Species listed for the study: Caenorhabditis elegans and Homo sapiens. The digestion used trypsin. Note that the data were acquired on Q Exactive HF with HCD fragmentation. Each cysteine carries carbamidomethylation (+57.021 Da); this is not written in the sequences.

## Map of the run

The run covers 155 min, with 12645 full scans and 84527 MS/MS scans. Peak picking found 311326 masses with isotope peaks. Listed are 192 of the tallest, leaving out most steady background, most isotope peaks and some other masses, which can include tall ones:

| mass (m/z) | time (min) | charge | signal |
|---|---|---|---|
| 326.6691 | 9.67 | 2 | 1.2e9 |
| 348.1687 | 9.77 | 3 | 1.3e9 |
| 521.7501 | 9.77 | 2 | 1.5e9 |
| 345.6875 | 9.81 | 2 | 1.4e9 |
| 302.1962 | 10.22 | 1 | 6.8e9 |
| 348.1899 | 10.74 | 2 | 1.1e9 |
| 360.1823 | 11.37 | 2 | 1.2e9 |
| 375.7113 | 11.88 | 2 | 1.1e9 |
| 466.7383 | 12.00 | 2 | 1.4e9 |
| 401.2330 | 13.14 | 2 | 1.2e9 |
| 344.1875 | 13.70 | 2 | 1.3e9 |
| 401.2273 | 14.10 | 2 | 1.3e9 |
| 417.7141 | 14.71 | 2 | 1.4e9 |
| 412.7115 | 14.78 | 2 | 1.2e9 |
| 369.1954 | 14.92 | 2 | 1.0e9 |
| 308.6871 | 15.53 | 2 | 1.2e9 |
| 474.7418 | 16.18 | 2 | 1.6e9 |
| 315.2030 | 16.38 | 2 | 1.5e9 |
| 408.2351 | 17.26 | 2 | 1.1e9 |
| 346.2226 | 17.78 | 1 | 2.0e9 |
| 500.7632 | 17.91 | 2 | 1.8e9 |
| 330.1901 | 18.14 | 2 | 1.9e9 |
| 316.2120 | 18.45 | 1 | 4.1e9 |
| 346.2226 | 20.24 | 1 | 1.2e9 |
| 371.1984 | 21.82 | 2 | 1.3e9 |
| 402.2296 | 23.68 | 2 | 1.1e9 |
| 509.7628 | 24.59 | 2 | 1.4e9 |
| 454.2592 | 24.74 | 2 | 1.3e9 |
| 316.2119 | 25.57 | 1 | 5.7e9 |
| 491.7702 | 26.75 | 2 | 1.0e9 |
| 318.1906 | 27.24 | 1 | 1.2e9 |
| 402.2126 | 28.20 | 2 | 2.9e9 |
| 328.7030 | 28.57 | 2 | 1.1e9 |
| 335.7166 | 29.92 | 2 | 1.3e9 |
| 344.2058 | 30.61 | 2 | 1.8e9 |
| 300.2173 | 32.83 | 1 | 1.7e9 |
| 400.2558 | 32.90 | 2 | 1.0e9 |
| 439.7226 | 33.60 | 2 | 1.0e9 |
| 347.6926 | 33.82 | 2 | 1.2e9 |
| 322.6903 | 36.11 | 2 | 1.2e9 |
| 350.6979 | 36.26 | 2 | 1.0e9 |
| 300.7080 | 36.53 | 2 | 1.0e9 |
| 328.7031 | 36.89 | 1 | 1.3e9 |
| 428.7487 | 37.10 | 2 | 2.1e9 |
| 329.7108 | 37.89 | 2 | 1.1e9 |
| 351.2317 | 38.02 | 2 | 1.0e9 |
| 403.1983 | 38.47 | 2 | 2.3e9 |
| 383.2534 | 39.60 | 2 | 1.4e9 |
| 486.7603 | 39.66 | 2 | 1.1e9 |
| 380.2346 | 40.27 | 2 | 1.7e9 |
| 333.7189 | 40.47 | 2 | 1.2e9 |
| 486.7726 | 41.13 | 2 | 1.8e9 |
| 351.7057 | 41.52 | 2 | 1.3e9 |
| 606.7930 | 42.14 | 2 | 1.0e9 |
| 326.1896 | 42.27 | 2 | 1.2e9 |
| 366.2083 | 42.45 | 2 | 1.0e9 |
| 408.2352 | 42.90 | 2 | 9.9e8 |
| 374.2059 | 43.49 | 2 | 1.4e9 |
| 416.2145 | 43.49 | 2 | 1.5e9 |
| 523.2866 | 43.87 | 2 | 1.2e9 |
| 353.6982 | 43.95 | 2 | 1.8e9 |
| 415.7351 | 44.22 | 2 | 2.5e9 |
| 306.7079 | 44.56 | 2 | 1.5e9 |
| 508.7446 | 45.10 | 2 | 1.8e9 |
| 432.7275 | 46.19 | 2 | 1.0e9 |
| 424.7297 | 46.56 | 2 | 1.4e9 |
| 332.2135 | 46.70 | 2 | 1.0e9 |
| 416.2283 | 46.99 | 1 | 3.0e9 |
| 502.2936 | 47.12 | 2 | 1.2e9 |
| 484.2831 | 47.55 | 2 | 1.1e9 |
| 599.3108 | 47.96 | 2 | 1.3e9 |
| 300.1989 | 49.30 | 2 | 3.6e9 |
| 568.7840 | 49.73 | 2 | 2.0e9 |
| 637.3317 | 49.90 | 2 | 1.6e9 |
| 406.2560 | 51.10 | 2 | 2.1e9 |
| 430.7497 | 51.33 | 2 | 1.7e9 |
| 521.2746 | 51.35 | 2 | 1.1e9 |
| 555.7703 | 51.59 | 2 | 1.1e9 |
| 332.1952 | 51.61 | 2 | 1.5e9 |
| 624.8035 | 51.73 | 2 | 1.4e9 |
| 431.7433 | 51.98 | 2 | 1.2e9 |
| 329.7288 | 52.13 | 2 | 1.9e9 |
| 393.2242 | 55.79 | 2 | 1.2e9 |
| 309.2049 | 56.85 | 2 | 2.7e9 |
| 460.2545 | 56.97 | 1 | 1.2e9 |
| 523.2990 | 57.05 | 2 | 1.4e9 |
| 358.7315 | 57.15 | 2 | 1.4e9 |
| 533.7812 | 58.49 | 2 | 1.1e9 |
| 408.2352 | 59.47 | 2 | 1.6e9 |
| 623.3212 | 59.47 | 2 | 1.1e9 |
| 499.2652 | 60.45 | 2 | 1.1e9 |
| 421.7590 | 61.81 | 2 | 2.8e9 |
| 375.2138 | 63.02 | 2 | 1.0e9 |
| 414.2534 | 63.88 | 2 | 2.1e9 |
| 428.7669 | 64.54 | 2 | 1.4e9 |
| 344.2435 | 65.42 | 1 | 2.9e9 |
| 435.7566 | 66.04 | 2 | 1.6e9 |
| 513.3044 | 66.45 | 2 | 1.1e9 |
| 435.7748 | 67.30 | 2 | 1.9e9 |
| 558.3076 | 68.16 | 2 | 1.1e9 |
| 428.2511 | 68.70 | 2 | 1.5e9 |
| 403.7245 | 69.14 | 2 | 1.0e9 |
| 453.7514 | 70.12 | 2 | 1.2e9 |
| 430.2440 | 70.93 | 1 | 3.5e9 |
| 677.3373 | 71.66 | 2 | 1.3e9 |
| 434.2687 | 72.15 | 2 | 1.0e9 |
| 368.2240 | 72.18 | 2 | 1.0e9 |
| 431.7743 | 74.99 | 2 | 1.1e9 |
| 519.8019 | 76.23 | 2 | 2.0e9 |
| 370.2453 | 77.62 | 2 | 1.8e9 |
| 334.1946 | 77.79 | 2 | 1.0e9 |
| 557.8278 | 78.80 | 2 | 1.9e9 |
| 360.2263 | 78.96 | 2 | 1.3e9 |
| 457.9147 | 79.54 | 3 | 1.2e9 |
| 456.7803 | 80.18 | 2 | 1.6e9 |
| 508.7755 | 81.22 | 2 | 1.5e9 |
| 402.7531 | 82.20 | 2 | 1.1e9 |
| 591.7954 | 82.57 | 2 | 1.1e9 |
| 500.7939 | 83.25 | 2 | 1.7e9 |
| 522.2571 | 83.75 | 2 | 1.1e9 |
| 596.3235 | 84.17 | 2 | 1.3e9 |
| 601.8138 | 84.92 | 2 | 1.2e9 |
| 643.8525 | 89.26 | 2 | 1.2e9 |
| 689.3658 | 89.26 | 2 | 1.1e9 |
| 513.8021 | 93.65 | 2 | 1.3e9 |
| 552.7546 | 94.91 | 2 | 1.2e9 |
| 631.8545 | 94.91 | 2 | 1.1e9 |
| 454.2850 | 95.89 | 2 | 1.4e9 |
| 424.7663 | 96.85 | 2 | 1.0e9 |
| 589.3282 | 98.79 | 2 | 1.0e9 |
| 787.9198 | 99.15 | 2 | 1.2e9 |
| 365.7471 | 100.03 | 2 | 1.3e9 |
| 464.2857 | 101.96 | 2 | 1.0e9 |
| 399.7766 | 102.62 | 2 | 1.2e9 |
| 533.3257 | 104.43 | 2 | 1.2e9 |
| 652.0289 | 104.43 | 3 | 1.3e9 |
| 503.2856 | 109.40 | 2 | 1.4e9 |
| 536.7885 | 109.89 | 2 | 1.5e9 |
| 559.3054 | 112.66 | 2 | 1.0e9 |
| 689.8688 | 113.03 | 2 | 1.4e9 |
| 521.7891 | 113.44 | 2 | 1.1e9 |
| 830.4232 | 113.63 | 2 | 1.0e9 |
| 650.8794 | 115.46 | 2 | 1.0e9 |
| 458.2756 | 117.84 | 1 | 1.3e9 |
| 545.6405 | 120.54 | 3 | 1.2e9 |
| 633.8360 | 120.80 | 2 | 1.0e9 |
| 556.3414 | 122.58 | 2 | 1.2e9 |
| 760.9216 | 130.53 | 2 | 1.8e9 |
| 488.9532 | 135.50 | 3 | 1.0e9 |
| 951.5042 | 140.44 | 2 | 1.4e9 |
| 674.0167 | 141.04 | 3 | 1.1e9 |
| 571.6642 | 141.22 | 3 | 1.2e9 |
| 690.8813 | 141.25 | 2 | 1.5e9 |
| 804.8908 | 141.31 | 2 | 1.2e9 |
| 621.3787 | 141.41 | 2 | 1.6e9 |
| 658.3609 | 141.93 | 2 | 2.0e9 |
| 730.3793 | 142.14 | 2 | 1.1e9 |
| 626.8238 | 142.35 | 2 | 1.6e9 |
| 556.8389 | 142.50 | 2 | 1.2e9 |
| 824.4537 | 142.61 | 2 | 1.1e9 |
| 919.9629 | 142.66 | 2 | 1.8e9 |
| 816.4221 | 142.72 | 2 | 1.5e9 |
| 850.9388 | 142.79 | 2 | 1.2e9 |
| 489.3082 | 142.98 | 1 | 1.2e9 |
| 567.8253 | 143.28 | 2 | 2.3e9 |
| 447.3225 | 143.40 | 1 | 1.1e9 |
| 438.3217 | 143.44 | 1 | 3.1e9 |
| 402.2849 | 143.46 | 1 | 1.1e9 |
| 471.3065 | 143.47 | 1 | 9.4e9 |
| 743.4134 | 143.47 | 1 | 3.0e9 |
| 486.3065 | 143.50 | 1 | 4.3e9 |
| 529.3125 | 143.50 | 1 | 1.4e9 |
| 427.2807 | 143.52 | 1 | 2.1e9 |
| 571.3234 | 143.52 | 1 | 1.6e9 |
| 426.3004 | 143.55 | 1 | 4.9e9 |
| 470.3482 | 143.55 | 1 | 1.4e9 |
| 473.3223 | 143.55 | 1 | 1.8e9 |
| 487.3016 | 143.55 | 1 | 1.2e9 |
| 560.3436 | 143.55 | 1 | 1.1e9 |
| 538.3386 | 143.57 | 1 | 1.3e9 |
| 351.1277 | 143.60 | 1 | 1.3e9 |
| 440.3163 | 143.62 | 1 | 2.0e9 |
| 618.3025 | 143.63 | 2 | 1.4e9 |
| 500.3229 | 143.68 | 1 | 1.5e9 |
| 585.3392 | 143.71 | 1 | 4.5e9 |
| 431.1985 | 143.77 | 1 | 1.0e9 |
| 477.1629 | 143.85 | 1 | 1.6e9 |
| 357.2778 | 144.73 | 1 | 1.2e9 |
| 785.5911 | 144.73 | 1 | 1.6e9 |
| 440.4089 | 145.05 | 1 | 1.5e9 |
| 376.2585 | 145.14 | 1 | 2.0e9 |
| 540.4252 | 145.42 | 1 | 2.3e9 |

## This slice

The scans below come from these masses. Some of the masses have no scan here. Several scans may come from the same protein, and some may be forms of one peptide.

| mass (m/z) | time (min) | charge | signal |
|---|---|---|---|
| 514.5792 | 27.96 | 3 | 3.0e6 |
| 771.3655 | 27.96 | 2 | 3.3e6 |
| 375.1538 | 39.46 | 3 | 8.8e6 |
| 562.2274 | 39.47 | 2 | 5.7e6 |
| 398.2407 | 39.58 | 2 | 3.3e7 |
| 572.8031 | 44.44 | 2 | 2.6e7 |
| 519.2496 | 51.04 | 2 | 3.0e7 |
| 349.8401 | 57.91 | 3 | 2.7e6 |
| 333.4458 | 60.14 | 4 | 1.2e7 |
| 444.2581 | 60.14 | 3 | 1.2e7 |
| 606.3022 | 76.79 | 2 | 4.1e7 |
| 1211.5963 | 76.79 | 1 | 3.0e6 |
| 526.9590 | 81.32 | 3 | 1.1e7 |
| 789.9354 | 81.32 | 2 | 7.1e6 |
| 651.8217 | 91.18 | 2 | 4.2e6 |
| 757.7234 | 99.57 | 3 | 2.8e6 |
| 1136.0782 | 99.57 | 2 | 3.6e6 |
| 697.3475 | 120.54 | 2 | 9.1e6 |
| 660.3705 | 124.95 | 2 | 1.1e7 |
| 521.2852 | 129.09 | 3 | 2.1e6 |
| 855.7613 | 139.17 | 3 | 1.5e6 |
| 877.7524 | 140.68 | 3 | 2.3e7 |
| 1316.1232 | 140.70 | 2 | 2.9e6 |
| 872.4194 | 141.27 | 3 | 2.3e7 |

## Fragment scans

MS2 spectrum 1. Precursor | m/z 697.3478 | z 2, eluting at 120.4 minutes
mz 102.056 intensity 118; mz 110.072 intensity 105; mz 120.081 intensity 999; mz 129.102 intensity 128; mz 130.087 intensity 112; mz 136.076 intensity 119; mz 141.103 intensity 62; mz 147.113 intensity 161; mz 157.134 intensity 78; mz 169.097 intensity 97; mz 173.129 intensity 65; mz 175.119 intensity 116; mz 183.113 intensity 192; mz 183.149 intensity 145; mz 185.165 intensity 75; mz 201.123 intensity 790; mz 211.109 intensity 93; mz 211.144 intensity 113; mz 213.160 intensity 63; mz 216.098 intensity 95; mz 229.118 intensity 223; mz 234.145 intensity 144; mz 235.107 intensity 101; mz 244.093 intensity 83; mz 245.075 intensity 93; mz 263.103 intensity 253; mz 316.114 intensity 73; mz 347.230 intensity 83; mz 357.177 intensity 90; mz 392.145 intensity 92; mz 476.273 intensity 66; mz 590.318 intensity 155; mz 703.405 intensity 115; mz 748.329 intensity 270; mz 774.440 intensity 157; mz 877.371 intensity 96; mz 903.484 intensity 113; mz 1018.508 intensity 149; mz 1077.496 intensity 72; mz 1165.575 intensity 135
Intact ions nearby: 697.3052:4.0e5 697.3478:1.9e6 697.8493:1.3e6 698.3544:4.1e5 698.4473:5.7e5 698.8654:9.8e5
Peak annotations: y(1) +K = 147.11, y(2) +S = 234.15, y(3) +L = 347.23, y(4) +E = 476.27, y(5) +N = 590.32, y(6) +I = 703.41, y(7) +A = 774.44, y(8) +E = 903.48, y(9) +D = 1018.51, y(10) +F = 1165.58, b(2) +EV = 229.12, y(1)-H2O = 129.10, y(1)-NH3 = 130.09, b(2)-H2O = 211.11, a(1) = 102.06, a(2) = 201.12, int(NE-CO) = 216.10, int(FD-CO) = 235.11, int(NE) = 244.09, int(FD) = 263.10, int(DEA) = 316.11, int(INE) = 357.18, int(FDE) = 392.15, imm F = 120.08
Best hit: EVFDEAINELSK
Probability correct: 0.99
From: DNA replication licensing factor mcm-4 (mcm-4, Q95XQ8)

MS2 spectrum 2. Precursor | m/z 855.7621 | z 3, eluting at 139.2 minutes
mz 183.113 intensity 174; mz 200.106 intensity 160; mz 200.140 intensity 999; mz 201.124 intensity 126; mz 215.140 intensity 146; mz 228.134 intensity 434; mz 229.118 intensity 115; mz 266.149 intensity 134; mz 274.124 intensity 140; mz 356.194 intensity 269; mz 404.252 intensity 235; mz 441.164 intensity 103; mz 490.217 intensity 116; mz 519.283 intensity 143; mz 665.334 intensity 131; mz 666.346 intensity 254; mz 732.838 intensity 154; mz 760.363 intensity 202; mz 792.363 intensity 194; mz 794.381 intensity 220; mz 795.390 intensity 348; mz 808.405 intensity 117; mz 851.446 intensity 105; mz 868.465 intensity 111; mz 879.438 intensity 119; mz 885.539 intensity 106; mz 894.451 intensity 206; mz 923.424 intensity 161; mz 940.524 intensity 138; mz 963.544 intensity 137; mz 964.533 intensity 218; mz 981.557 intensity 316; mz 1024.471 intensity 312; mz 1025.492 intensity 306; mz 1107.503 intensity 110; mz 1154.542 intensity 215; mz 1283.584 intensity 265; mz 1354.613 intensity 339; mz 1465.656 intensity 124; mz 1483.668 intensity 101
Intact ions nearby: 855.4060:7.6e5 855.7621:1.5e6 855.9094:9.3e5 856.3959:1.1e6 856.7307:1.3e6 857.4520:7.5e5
Peak annotations: y(5) = 665.33, y(6) +E = 794.38, y(7) +E = 923.42, y(8) +T = 1024.47, y(13)(2+) = 792.36, b(8) = 868.47, b(9) +L = 981.56, y(9)-CH4SO = 1107.50, y(13)-CH4SO(2+) = 760.36, b(8)-NH3 = 851.45, b(9)-H2O = 963.54, b(9)-NH3 = 964.53, int(PPA) = 266.15, y(6)+i = 795.39
Best hit: QYLGVHGLLPPAFM(+15.99)TEEQQAYR isolated at M+1
Probability correct: 0.65
Close rivals: QYLGVHGLLP(+15.99)PAFMTEEQQAYR isolated at M+1 (0.10); QYLGVHGLLPP(+15.99)AFMTEEQQAYR isolated at M+1 (0.10)
The peaks do not settle the modification site.
From: Malic enzyme (men-1, Q9U296)

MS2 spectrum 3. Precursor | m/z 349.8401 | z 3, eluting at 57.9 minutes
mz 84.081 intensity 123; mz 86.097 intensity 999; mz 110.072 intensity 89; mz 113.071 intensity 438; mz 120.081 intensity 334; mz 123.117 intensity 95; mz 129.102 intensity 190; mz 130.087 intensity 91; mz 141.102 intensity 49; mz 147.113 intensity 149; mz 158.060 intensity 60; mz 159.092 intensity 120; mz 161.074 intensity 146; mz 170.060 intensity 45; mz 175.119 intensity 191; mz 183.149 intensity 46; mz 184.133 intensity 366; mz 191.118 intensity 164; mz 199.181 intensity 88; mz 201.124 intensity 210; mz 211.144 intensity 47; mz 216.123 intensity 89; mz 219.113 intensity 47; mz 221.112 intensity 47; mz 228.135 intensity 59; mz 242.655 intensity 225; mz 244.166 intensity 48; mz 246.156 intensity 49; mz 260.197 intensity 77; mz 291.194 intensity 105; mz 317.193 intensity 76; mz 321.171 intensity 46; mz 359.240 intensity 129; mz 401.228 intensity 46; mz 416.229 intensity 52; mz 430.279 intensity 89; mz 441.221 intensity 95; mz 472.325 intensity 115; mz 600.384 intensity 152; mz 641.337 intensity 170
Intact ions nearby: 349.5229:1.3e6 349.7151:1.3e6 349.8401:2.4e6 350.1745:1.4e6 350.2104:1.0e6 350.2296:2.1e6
Peak annotations: y(1) +R = 175.12, y(3) +HE = 441.22, y(3)(2+) = 221.11, y(5) +SL = 641.34, y(5)(2+) = 321.17, a(2) = 161.07, imm L/I = 86.10, imm H = 110.07, imm F = 120.08
Best hit: GMAFSLHER
Probability correct: 0.90
From: Malic enzyme (men-1, Q9U296)

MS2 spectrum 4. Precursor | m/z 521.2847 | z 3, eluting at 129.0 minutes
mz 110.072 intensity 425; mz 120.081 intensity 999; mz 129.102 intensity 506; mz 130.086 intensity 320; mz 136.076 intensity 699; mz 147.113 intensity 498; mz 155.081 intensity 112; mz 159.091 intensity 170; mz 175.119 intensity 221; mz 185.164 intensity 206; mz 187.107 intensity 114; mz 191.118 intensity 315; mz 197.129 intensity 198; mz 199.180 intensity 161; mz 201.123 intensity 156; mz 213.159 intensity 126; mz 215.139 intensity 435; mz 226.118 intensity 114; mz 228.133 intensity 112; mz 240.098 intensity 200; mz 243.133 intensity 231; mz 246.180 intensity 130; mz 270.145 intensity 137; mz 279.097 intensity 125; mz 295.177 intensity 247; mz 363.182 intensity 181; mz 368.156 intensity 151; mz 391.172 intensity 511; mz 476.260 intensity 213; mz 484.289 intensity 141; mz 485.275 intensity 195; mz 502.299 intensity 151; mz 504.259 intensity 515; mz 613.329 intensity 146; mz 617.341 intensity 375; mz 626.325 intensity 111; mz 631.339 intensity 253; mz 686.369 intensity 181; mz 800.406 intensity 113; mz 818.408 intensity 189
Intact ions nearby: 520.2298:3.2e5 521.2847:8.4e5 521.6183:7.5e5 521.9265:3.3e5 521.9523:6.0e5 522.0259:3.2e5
Peak annotations: y(1) +K = 147.11, y(2) +V = 246.18, y(4) +QQ = 502.30, y(5) +E = 631.34, b(4) = 391.17, b(5) +I = 504.26, b(6) +I = 617.34, b(8) +SN = 818.41, y(1)-H2O = 129.10, y(1)-NH3 = 130.09, y(4)-H2O = 484.29, y(4)-NH3 = 485.28, y(5)-H2O = 613.33, b(7)-H2O = 686.37, b(8)-H2O = 800.41, a(2) = 155.08, a(3) = 226.12, a(5) = 476.26, int(IS) = 201.12, int(LE-CO) = 215.14, int(NL) = 228.13, int(LE) = 243.13, imm H = 110.07
Best hit: (-17.03)-QAAHIISNLEQQVK
Probability correct: 0.99
From: Nucleolar protein 16 (nol-16, Q94402)

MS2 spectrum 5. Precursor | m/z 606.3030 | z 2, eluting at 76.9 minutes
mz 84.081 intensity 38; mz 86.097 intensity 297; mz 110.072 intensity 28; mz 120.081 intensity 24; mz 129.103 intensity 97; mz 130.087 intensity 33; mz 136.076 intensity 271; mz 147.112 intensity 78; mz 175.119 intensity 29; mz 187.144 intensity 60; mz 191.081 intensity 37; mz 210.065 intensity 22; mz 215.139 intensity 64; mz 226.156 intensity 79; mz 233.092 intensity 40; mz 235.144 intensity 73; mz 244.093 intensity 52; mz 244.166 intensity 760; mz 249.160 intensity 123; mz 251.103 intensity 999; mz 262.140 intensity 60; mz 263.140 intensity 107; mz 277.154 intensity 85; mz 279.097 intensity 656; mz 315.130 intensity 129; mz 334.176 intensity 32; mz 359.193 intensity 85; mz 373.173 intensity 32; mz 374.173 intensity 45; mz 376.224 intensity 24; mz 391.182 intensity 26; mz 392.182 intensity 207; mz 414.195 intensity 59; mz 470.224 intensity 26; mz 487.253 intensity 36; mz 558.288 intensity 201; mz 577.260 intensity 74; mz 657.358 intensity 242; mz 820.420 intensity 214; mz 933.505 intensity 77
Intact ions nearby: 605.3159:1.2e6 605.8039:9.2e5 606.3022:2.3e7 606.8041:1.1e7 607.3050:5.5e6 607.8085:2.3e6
Peak annotations: y(1) +K = 147.11, y(2) +P = 244.17, y(3) +D = 359.19, y(4) +Q = 487.25, y(5) +A = 558.29, y(6) +V = 657.36, y(7) +Y = 820.42, y(8) +L = 933.51, b(2) +DY = 279.10, b(3) +L = 392.18, y(1)-H2O = 129.10, y(1)-NH3 = 130.09, y(2)-H2O = 226.16, y(4)-NH3 = 470.22, b(3)-H2O = 374.17, a(2) = 251.10, int(YV-CO) = 235.14, int(QD) = 244.09, int(YL-CO) = 249.16, int(YV) = 263.14, int(YL) = 277.15, int(AQD) = 315.13, int(YVA) = 334.18, int(LYV) = 376.22, int(VAQD) = 414.20, imm K-NH3 = 84.08, imm L/I = 86.10, imm Y = 136.08
Best hit: DYLYVAQDPK
Probability correct: 0.99
From: Probable 3-ketoacyl-CoA thiolase (hadb-1, P34255)

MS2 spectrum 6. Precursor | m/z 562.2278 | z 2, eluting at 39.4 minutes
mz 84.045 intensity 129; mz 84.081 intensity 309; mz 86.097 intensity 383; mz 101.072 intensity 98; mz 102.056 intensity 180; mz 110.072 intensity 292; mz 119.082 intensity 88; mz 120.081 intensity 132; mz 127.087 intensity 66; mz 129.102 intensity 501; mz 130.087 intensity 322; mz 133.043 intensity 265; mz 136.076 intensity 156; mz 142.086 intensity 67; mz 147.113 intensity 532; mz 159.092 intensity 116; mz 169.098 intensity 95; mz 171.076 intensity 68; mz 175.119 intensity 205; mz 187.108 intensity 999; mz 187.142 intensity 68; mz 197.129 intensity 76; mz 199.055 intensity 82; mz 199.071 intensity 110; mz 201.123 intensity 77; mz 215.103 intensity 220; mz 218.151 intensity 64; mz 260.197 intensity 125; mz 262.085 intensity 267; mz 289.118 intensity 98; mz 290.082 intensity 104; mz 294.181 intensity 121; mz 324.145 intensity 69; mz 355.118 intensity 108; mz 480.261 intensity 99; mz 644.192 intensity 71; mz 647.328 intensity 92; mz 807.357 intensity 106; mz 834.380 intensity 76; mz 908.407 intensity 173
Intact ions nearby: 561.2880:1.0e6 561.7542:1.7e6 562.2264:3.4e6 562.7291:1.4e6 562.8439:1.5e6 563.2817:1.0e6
Peak annotations: y(1) +K = 147.11, y(2) +F = 294.18, y(3) +W = 480.26, y(6) +CGH = 834.38, b(2) +CE = 290.08, b(5) +CGH = 644.19, y(1)-H2O = 129.10, y(1)-NH3 = 130.09, a(1) = 133.04, a(2) = 262.09, int(CGH) = 355.12, imm E-H2O = 84.05, imm K-NH3 = 84.08, imm E = 102.06, imm H = 110.07, imm F = 120.08, imm W = 159.09
Best hit: CECGHWFK
Probability correct: 0.99
From: COX5B-domain-containing protein (cox-5b, P90849)

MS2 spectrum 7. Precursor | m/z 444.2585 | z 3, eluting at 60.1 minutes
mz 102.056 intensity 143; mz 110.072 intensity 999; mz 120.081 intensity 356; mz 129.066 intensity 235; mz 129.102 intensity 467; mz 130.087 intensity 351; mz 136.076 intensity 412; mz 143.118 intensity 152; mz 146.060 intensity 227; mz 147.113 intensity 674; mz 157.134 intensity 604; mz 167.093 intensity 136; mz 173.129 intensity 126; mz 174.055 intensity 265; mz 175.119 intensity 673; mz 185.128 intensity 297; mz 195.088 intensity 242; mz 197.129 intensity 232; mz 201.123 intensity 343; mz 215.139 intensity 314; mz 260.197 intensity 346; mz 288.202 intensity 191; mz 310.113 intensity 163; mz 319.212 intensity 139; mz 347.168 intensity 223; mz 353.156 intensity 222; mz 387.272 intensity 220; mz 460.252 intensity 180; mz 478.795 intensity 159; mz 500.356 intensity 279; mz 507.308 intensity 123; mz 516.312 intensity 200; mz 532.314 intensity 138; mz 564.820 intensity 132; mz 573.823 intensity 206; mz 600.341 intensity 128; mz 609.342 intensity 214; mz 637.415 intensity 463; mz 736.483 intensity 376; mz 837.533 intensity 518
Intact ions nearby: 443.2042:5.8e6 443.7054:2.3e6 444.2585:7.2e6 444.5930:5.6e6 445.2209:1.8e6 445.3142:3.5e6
Peak annotations: y(1) +R = 175.12, y(2) +I = 288.20, y(3) +V = 387.27, y(4) +L = 500.36, y(5) +H = 637.42, y(5)(2+) = 319.21, y(6) +V = 736.48, y(7) +T = 837.53, y(9)(2+) +GH = 516.31, y(10)(2+) +D = 573.82, y(11)(2+) +A = 609.34, b(2) +IA = 185.13, y(8)-H2O(2+) = 478.80, y(9)-H2O(2+) = 507.31, y(10)-H2O(2+) = 564.82, y(11)-H2O(2+) = 600.34, a(2) = 157.13, int(GH-CO) = 167.09, int(TV-CO) = 173.13, int(GH) = 195.09, int(TV) = 201.12, int(DGH) = 310.11, imm H = 110.07
Best hit: IADGHTVHLVIR
Probability correct: 0.99
From: Ubiquilin (ubql-1, G5EFF7)

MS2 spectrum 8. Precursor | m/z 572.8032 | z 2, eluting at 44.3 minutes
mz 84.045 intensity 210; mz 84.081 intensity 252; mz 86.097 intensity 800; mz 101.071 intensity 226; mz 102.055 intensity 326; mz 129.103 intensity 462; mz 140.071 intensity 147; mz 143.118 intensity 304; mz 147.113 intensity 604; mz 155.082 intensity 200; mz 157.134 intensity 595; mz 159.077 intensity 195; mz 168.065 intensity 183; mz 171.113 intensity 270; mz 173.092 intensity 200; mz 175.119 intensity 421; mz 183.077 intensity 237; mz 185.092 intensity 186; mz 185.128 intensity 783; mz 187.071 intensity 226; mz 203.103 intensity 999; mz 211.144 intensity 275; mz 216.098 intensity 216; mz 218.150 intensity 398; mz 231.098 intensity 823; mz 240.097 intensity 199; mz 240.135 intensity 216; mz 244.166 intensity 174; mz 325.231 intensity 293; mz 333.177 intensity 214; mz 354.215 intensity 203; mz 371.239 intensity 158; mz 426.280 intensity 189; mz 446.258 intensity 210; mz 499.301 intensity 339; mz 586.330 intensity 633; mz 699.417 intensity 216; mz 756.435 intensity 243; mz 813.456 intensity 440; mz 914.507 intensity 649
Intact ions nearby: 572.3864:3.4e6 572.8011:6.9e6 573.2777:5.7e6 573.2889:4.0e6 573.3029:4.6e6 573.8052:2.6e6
Peak annotations: y(1) +R = 175.12, y(3) +PV = 371.24, y(5) +GA = 499.30, y(6) +S = 586.33, y(7) +L = 699.42, y(8) +G = 756.44, y(9) +G = 813.46, y(10) +T = 914.51, b(2) +TE = 231.10, y(3)-NH3 = 354.22, a(2) = 203.10, int(GL-CO) = 143.12, int(TG) = 159.08, int(GL) = 171.11, int(TGG) = 216.10, imm E-H2O = 84.05, imm L/I = 86.10, imm E = 102.06
Best hit: TETGGLSGAPVR
Probability correct: 0.99
From: Dihydroorotate dehydrogenase (quinone), mitochondrial (dhod-1, O01815)

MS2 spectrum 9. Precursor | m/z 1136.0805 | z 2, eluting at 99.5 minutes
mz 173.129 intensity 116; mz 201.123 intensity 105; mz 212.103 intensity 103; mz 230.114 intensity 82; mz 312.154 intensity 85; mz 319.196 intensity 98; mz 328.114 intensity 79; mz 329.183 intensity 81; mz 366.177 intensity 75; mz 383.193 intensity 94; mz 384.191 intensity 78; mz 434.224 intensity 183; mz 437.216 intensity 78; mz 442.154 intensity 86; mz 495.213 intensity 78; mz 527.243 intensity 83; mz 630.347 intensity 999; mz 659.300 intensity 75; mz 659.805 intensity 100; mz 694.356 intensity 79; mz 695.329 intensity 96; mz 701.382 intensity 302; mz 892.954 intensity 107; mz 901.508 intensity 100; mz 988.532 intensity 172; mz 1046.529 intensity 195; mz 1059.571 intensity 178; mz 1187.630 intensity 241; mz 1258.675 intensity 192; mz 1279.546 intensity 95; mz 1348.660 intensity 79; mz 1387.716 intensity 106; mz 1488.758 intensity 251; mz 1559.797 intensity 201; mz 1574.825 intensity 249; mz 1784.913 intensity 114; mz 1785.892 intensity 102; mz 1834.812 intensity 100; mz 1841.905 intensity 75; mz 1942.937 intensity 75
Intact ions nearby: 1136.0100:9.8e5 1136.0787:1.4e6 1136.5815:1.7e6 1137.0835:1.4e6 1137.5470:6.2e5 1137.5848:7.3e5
Peak annotations: y(3) +ATK = 319.20, y(4) +D = 434.22, y(6) +PV = 630.35, y(7) +A = 701.38, y(9) +SL = 901.51, y(10) +S = 988.53, y(11) +A = 1059.57, y(13) +GA = 1187.63, y(14) +A = 1258.68, y(15) +E = 1387.72, y(15)(2+) = 694.36, y(16) +T = 1488.76, y(17) +A = 1559.80, y(20) +PGA = 1784.91, y(20)(2+) = 892.95, y(21) +G = 1841.91, b(2) +SL = 201.12, b(3) +Q = 329.18, b(3)-NH3 = 312.15, b(8)-NH3 = 695.33, a(2) = 173.13, int(GPG) = 212.10, int(QT) = 230.11, int(APVD) = 383.19, int(QTGP) = 384.19, int(PGAATE) = 527.24
Best hit: SLQTGPGAATEAGAASSLAPVDATK
Probability correct: 0.99
From: Uncharacterized protein (C25A8.2, Q18144)

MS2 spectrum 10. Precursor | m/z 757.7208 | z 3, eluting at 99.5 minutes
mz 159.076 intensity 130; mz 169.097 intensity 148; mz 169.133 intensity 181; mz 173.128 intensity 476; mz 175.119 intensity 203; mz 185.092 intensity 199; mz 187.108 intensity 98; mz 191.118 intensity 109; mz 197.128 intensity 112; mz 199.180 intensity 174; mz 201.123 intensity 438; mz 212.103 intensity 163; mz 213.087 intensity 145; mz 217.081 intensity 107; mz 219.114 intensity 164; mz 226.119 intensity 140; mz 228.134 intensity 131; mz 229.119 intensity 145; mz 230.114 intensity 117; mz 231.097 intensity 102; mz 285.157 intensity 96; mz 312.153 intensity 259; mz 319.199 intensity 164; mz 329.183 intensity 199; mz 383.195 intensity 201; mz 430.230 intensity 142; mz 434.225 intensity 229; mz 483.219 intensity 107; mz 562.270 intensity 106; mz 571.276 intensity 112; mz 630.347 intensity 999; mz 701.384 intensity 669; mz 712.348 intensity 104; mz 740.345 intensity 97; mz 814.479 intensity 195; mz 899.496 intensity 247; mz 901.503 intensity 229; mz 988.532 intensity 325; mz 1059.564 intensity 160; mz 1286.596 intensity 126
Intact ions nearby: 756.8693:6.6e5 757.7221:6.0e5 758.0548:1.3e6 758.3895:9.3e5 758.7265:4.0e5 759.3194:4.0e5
Same neutral mass as scan 9, at another charge and at about the same time. The peaks in common include scan 9's b(3), y(3), y(4), y(6), y(7), y(9), y(10) and y(11).
Peak annotations: y(3) +ATK = 319.20, y(4) +D = 434.23, y(6) +PV = 630.35, y(7) +A = 701.38, y(8) +L = 814.48, y(9) +S = 901.50, y(10) +S = 988.53, y(11) +A = 1059.56, b(2) +SL = 201.12, b(3) +Q = 329.18, b(4) +T = 430.23, b(3)-NH3 = 312.15, a(2) = 173.13, int(TG) = 159.08, int(AP) = 169.10, int(PV-CO) = 169.13, int(PV) = 197.13, int(GPG) = 212.10, int(TE-H2O) = 213.09, int(PGA) = 226.12, int(QT) = 230.11, int(TE) = 231.10, int(APVD) = 383.20
Best hit: SLQTGPGAATEAGAASSLAPVDATK
Probability correct: 0.90
From: Uncharacterized protein (C25A8.2, Q18144)

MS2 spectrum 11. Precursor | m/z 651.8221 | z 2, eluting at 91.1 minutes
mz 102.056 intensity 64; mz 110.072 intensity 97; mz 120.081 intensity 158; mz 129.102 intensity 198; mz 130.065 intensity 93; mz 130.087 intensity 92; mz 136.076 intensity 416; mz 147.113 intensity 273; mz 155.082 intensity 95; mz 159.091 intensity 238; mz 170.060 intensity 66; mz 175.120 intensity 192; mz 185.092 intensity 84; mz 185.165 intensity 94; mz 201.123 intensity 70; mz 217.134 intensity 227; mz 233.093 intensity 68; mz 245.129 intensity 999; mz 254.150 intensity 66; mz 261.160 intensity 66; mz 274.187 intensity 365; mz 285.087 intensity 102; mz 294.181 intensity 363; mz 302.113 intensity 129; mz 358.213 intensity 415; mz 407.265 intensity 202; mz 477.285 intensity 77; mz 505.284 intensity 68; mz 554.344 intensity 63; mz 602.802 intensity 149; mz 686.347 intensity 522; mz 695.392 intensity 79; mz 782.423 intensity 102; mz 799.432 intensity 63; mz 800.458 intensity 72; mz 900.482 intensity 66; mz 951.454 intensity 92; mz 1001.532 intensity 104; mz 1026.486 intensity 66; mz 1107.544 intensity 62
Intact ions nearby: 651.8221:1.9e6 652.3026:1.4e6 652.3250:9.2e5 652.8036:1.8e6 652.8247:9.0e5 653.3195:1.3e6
Peak annotations: y(1) +R = 175.12, y(2) +V = 274.19, y(6) = 686.35, y(7) +I = 799.43, y(8) +T = 900.48, y(9) +T = 1001.53, b(2) +WD = 302.11, imm E = 102.06, imm W = 159.09
Best hit: WDTTIPAEDVR
Probability correct: 0.99
From: Non-lysosomal glucosylceramidase (CELE_R08F11.1, O01893)

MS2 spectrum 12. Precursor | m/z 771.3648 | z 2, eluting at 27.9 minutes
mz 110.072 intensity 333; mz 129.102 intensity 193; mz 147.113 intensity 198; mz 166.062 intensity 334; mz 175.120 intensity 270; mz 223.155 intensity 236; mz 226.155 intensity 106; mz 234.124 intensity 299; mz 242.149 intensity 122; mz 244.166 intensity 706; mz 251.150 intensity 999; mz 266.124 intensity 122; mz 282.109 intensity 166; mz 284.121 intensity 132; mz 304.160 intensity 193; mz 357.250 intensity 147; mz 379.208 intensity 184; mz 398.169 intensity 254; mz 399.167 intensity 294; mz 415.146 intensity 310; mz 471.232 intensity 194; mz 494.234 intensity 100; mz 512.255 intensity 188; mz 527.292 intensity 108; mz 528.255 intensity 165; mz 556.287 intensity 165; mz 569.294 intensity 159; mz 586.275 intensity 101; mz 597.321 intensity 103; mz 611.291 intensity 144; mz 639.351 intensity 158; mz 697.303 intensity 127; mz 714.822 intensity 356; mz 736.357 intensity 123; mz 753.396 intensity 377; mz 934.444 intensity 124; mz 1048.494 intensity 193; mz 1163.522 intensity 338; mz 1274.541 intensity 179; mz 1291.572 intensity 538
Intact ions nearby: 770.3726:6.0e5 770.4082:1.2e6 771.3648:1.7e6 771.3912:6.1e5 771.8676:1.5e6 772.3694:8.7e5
Peak annotations: y(1) +R = 175.12, y(2) +E = 304.16, y(8) = 934.44, y(9) +N = 1048.49, y(10) +D = 1163.52, y(11) +Q = 1291.57, y(12)(2+) +H = 714.82, b(2) +LH = 251.15, b(3) +Q = 379.21, b(4) +D = 494.23, y(11)-NH3 = 1274.54, a(2) = 223.16, int(HQ) = 266.12, imm H = 110.07
Best hit: LHQDNGETITEER
Probability correct: 0.99
From: DNA replication licensing factor mcm-4 (mcm-4, Q95XQ8)

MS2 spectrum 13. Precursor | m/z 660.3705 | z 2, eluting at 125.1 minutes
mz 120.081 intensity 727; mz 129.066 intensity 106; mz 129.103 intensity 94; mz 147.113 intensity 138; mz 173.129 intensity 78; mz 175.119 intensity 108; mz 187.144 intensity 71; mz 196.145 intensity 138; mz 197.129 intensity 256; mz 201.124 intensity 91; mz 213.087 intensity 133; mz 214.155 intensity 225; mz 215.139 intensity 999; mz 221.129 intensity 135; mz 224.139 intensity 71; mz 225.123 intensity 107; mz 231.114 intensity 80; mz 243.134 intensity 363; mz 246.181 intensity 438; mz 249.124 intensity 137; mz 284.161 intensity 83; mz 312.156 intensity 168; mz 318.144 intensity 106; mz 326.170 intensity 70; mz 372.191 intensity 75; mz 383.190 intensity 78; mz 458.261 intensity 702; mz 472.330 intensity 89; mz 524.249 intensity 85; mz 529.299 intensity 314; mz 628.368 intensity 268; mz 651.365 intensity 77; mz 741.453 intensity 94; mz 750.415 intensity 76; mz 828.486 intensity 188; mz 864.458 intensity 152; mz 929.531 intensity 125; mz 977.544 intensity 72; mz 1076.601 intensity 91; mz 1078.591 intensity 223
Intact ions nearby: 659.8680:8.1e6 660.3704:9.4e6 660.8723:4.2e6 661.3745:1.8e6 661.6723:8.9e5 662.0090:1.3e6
Peak annotations: y(1) +R = 175.12, y(4) +IIA = 472.33, y(6) +YD = 750.42, y(7) +N = 864.46, y(8) +L = 977.54, y(9) +T = 1078.59, b(2)-H2O = 224.14, b(2)-NH3 = 225.12, b(3)-NH3 = 326.17, a(2) = 214.16, prec-H2O(2+) = 651.37
Best hit: QITLNYDIIAR
Probability correct: 0.99
From: CC domain-containing protein (CELE_Y51H7C.13, A0A7R9SVJ0)
Further peaks fit a co-eluting peptide: EIFTSIVAPDVK, 2+, precursor 659.87. Ions: y(1) = 147.11, b(2) = 243.13, y(2) = 246.18, y(4) = 458.26, y(5) = 529.30, y(6) = 628.37, y(7) = 741.45, y(8) = 828.49, y(9) = 929.53, y(10) = 1076.60

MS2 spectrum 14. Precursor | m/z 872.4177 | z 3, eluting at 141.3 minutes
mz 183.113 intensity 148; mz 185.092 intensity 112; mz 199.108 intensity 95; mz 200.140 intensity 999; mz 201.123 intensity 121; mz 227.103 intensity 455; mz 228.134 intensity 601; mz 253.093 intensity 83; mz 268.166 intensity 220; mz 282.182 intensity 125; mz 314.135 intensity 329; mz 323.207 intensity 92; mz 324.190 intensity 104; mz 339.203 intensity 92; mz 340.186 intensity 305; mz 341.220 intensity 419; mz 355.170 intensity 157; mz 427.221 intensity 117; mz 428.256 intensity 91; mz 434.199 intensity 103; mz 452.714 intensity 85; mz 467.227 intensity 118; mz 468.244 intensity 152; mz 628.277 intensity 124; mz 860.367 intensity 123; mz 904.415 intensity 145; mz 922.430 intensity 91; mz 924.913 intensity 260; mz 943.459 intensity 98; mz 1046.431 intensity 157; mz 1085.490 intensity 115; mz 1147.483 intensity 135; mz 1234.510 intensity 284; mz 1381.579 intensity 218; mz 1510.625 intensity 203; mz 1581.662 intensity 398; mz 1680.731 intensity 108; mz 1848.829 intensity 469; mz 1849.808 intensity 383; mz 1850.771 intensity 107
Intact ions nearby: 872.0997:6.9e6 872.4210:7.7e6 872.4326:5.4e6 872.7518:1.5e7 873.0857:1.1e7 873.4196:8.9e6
Peak annotations: y(4) = 434.20, y(6) +GH = 628.28, y(8) +TM = 860.37, y(10) +GE = 1046.43, y(11) +T = 1147.48, y(12) +S = 1234.51, y(13) +F = 1381.58, y(14) +E = 1510.63, y(15) +A = 1581.66, y(16) +V = 1680.73, y(18) +PA = 1848.83, y(18)(2+) = 924.91, b(2) +NL = 228.13, b(3) +L = 341.22, b(4) +S = 428.26, y(21)-H2O(2+) = 1085.49, b(3)-H2O = 323.21, b(3)-NH3 = 324.19, a(2) = 200.14, int(LS-H2O) = 183.11, int(SP) = 185.09, int(PE-CO) = 199.11, int(LS) = 201.12, int(PE) = 227.10, int(PAV) = 268.17, int(LPA) = 282.18, int(SPE) = 314.14, int(PAVA) = 339.20, int(PEL) = 340.19, int(LSPE) = 427.22, int(PAVAE) = 468.24
Best hit: NLLSPELPAVAEFSTGETMGHSGDR
Probability correct: 0.99
From: Probable 3-ketoacyl-CoA thiolase (hadb-1, P34255)

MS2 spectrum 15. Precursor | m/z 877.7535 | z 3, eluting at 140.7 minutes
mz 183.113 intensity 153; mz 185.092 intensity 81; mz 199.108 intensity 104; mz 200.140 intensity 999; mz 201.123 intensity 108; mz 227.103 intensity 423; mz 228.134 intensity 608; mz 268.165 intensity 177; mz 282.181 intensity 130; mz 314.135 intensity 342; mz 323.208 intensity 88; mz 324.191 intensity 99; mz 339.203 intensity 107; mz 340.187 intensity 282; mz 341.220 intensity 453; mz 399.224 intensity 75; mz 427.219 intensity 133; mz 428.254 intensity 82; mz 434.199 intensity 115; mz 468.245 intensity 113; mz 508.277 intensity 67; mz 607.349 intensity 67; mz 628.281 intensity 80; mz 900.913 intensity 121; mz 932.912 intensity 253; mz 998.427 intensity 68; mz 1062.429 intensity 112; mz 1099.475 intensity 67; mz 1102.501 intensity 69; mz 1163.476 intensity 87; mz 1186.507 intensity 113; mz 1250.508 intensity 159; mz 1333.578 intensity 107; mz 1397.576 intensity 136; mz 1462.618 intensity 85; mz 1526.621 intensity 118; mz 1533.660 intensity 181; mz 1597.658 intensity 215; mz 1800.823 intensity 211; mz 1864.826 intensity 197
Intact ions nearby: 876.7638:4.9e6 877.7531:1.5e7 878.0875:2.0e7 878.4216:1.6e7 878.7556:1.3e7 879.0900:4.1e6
Relative to scan 14, the neutral mass is about 16.01 Da heavier. Shared peaks include that scan's b(2), b(3), b(4), y(4) and y(6). Shifted by that mass: that scan's y(10) to 1062.43, y(11) to 1163.48, y(12) to 1250.51, y(13) to 1397.58, y(14) to 1526.62.
Peak annotations: y(4) = 434.20, y(6) +GH = 628.28, y(10) = 1062.43, y(11) +T = 1163.48, y(12) +S = 1250.51, y(13) +F = 1397.58, y(14) +E = 1526.62, y(15) +A = 1597.66, y(18) +PAV = 1864.83, y(18)(2+) = 932.91, y(21)(2+) +PEL = 1102.50, b(2) +NL = 228.13, b(3) +L = 341.22, b(4) +S = 428.25, y(10)-CH4SO = 998.43, y(11)-CH4SO = 1099.48, y(12)-CH4SO = 1186.51, y(13)-CH4SO = 1333.58, y(14)-CH4SO = 1462.62, y(15)-CH4SO = 1533.66, y(18)-CH4SO = 1800.82, y(18)-CH4SO(2+) = 900.91, b(3)-H2O = 323.21, b(3)-NH3 = 324.19, b(5)-NH3 = 508.28, a(2) = 200.14, int(LS-H2O) = 183.11, int(SP) = 185.09, int(PE-CO) = 199.11, int(LS) = 201.12, int(PE) = 227.10, int(PAV) = 268.17, int(LPA) = 282.18, int(SPE) = 314.14, int(PAVA) = 339.20, int(PEL) = 340.19, int(LSPE) = 427.22, int(PAVAE) = 468.25, int(PELPAV) = 607.35
Best hit: NLLSPELPAVAEFSTGETM(+15.99)GHSGDR
Probability correct: 0.99
From: Probable 3-ketoacyl-CoA thiolase (hadb-1, P34255)

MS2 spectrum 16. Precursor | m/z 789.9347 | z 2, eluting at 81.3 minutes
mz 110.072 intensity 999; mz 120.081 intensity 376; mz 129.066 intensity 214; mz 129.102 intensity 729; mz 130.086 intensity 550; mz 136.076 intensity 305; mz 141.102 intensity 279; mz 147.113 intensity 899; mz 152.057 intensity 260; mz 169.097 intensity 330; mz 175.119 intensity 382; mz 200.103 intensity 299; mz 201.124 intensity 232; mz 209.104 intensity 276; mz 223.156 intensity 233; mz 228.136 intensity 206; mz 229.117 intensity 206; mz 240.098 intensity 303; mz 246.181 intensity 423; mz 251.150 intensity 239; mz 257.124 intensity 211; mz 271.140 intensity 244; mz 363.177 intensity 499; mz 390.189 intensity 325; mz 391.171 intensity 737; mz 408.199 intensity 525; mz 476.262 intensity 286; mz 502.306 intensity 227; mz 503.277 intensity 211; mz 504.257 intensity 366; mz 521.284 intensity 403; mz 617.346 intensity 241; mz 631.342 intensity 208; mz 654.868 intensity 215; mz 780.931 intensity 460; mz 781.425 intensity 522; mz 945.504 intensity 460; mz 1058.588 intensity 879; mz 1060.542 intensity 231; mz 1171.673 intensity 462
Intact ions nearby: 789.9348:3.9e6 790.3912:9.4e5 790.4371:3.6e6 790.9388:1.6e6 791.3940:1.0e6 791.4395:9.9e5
Relative to scan 4, the neutral mass is about 17.02 Da heavier. Shared peaks include scan 4's y(1), y(2) and y(5). Shifted by that mass: that scan's b(4) to 408.20, b(5) to 521.28.
Peak annotations: y(1) +K = 147.11, y(2) +V = 246.18, y(5) +EQQ = 631.34, y(8) +SNL = 945.50, y(9) +I = 1058.59, y(10) +I = 1171.67, y(11)(2+) +H = 654.87, b(2) +QA = 200.10, b(3) +A = 271.14, b(4) +H = 408.20, b(5) +I = 521.28, y(1)-H2O = 129.10, y(1)-NH3 = 130.09, b(4)-H2O = 390.19, b(4)-NH3 = 391.17, b(5)-H2O = 503.28, b(5)-NH3 = 504.26, b(6)-NH3 = 617.35, b(10)-NH3 = 1060.54, prec-H2O(2+) = 780.93, prec-NH3(2+) = 781.43, int(IS) = 201.12, int(AH) = 209.10, int(HI-CO) = 223.16, int(NL) = 228.14, int(HI) = 251.15, int(QQ) = 257.12, imm H = 110.07
Best hit: QAAHIISNLEQQVK
Probability correct: 0.99
From: Nucleolar protein 16 (nol-16, Q94402)

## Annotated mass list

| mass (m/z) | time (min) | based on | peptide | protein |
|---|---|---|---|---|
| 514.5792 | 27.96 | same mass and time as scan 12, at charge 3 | LHQDNGETITEER | mcm-4 |
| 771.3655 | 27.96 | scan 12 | LHQDNGETITEER | mcm-4 |
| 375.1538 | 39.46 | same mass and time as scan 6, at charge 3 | CECGHWFK | cox-5b |
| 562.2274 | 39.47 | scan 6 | CECGHWFK | cox-5b |
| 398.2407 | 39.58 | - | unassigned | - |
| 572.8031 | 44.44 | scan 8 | TETGGLSGAPVR | dhod-1 |
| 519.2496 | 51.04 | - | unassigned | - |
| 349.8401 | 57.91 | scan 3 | GMAFSLHER | men-1 |
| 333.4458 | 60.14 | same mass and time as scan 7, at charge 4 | IADGHTVHLVIR | ubql-1 |
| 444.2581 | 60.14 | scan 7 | IADGHTVHLVIR | ubql-1 |
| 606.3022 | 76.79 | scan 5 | DYLYVAQDPK | hadb-1 |
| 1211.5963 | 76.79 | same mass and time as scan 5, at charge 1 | DYLYVAQDPK | hadb-1 |
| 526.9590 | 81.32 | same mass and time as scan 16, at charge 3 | QAAHIISNLEQQVK | nol-16 |
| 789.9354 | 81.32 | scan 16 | QAAHIISNLEQQVK | nol-16 |
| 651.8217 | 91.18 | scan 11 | WDTTIPAEDVR | Non-lysosomal glucosylceramidase (O01893) |
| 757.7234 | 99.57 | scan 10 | SLQTGPGAATEAGAASSLAPVDATK | C25A8.2 |
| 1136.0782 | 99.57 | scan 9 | SLQTGPGAATEAGAASSLAPVDATK | C25A8.2 |
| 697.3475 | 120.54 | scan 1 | EVFDEAINELSK | mcm-4 |
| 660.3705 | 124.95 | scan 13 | QITLNYDIIAR | CC domain-containing protein (A0A7R9SVJ0) |
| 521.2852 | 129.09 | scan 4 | (-17.03)-QAAHIISNLEQQVK | nol-16 |
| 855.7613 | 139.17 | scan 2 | QYLGVHGLLPPAFM(+15.99)TEEQQAYR isolated at M+1 (site uncertain) | men-1 |
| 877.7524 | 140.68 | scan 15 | NLLSPELPAVAEFSTGETM(+15.99)GHSGDR | hadb-1 |
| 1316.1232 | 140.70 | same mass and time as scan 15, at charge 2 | NLLSPELPAVAEFSTGETM(+15.99)GHSGDR | hadb-1 |
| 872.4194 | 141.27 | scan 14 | NLLSPELPAVAEFSTGETMGHSGDR | hadb-1 |

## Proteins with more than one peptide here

- Scans 1 and 12: 2 peptides of DNA replication licensing factor mcm-4 (mcm-4, Q95XQ8). These scans cover residues 392-404 and 795-806 of its 823 residues.
- Scans 2 and 3: 2 peptides of Malic enzyme (men-1, Q9U296). These scans cover residues 63-93 of its 620 residues.
- Scans 5, 14 and 15: 2 peptides of Probable 3-ketoacyl-CoA thiolase (hadb-1, P34255). These scans cover residues 177-201 and 313-322 of its 448 residues.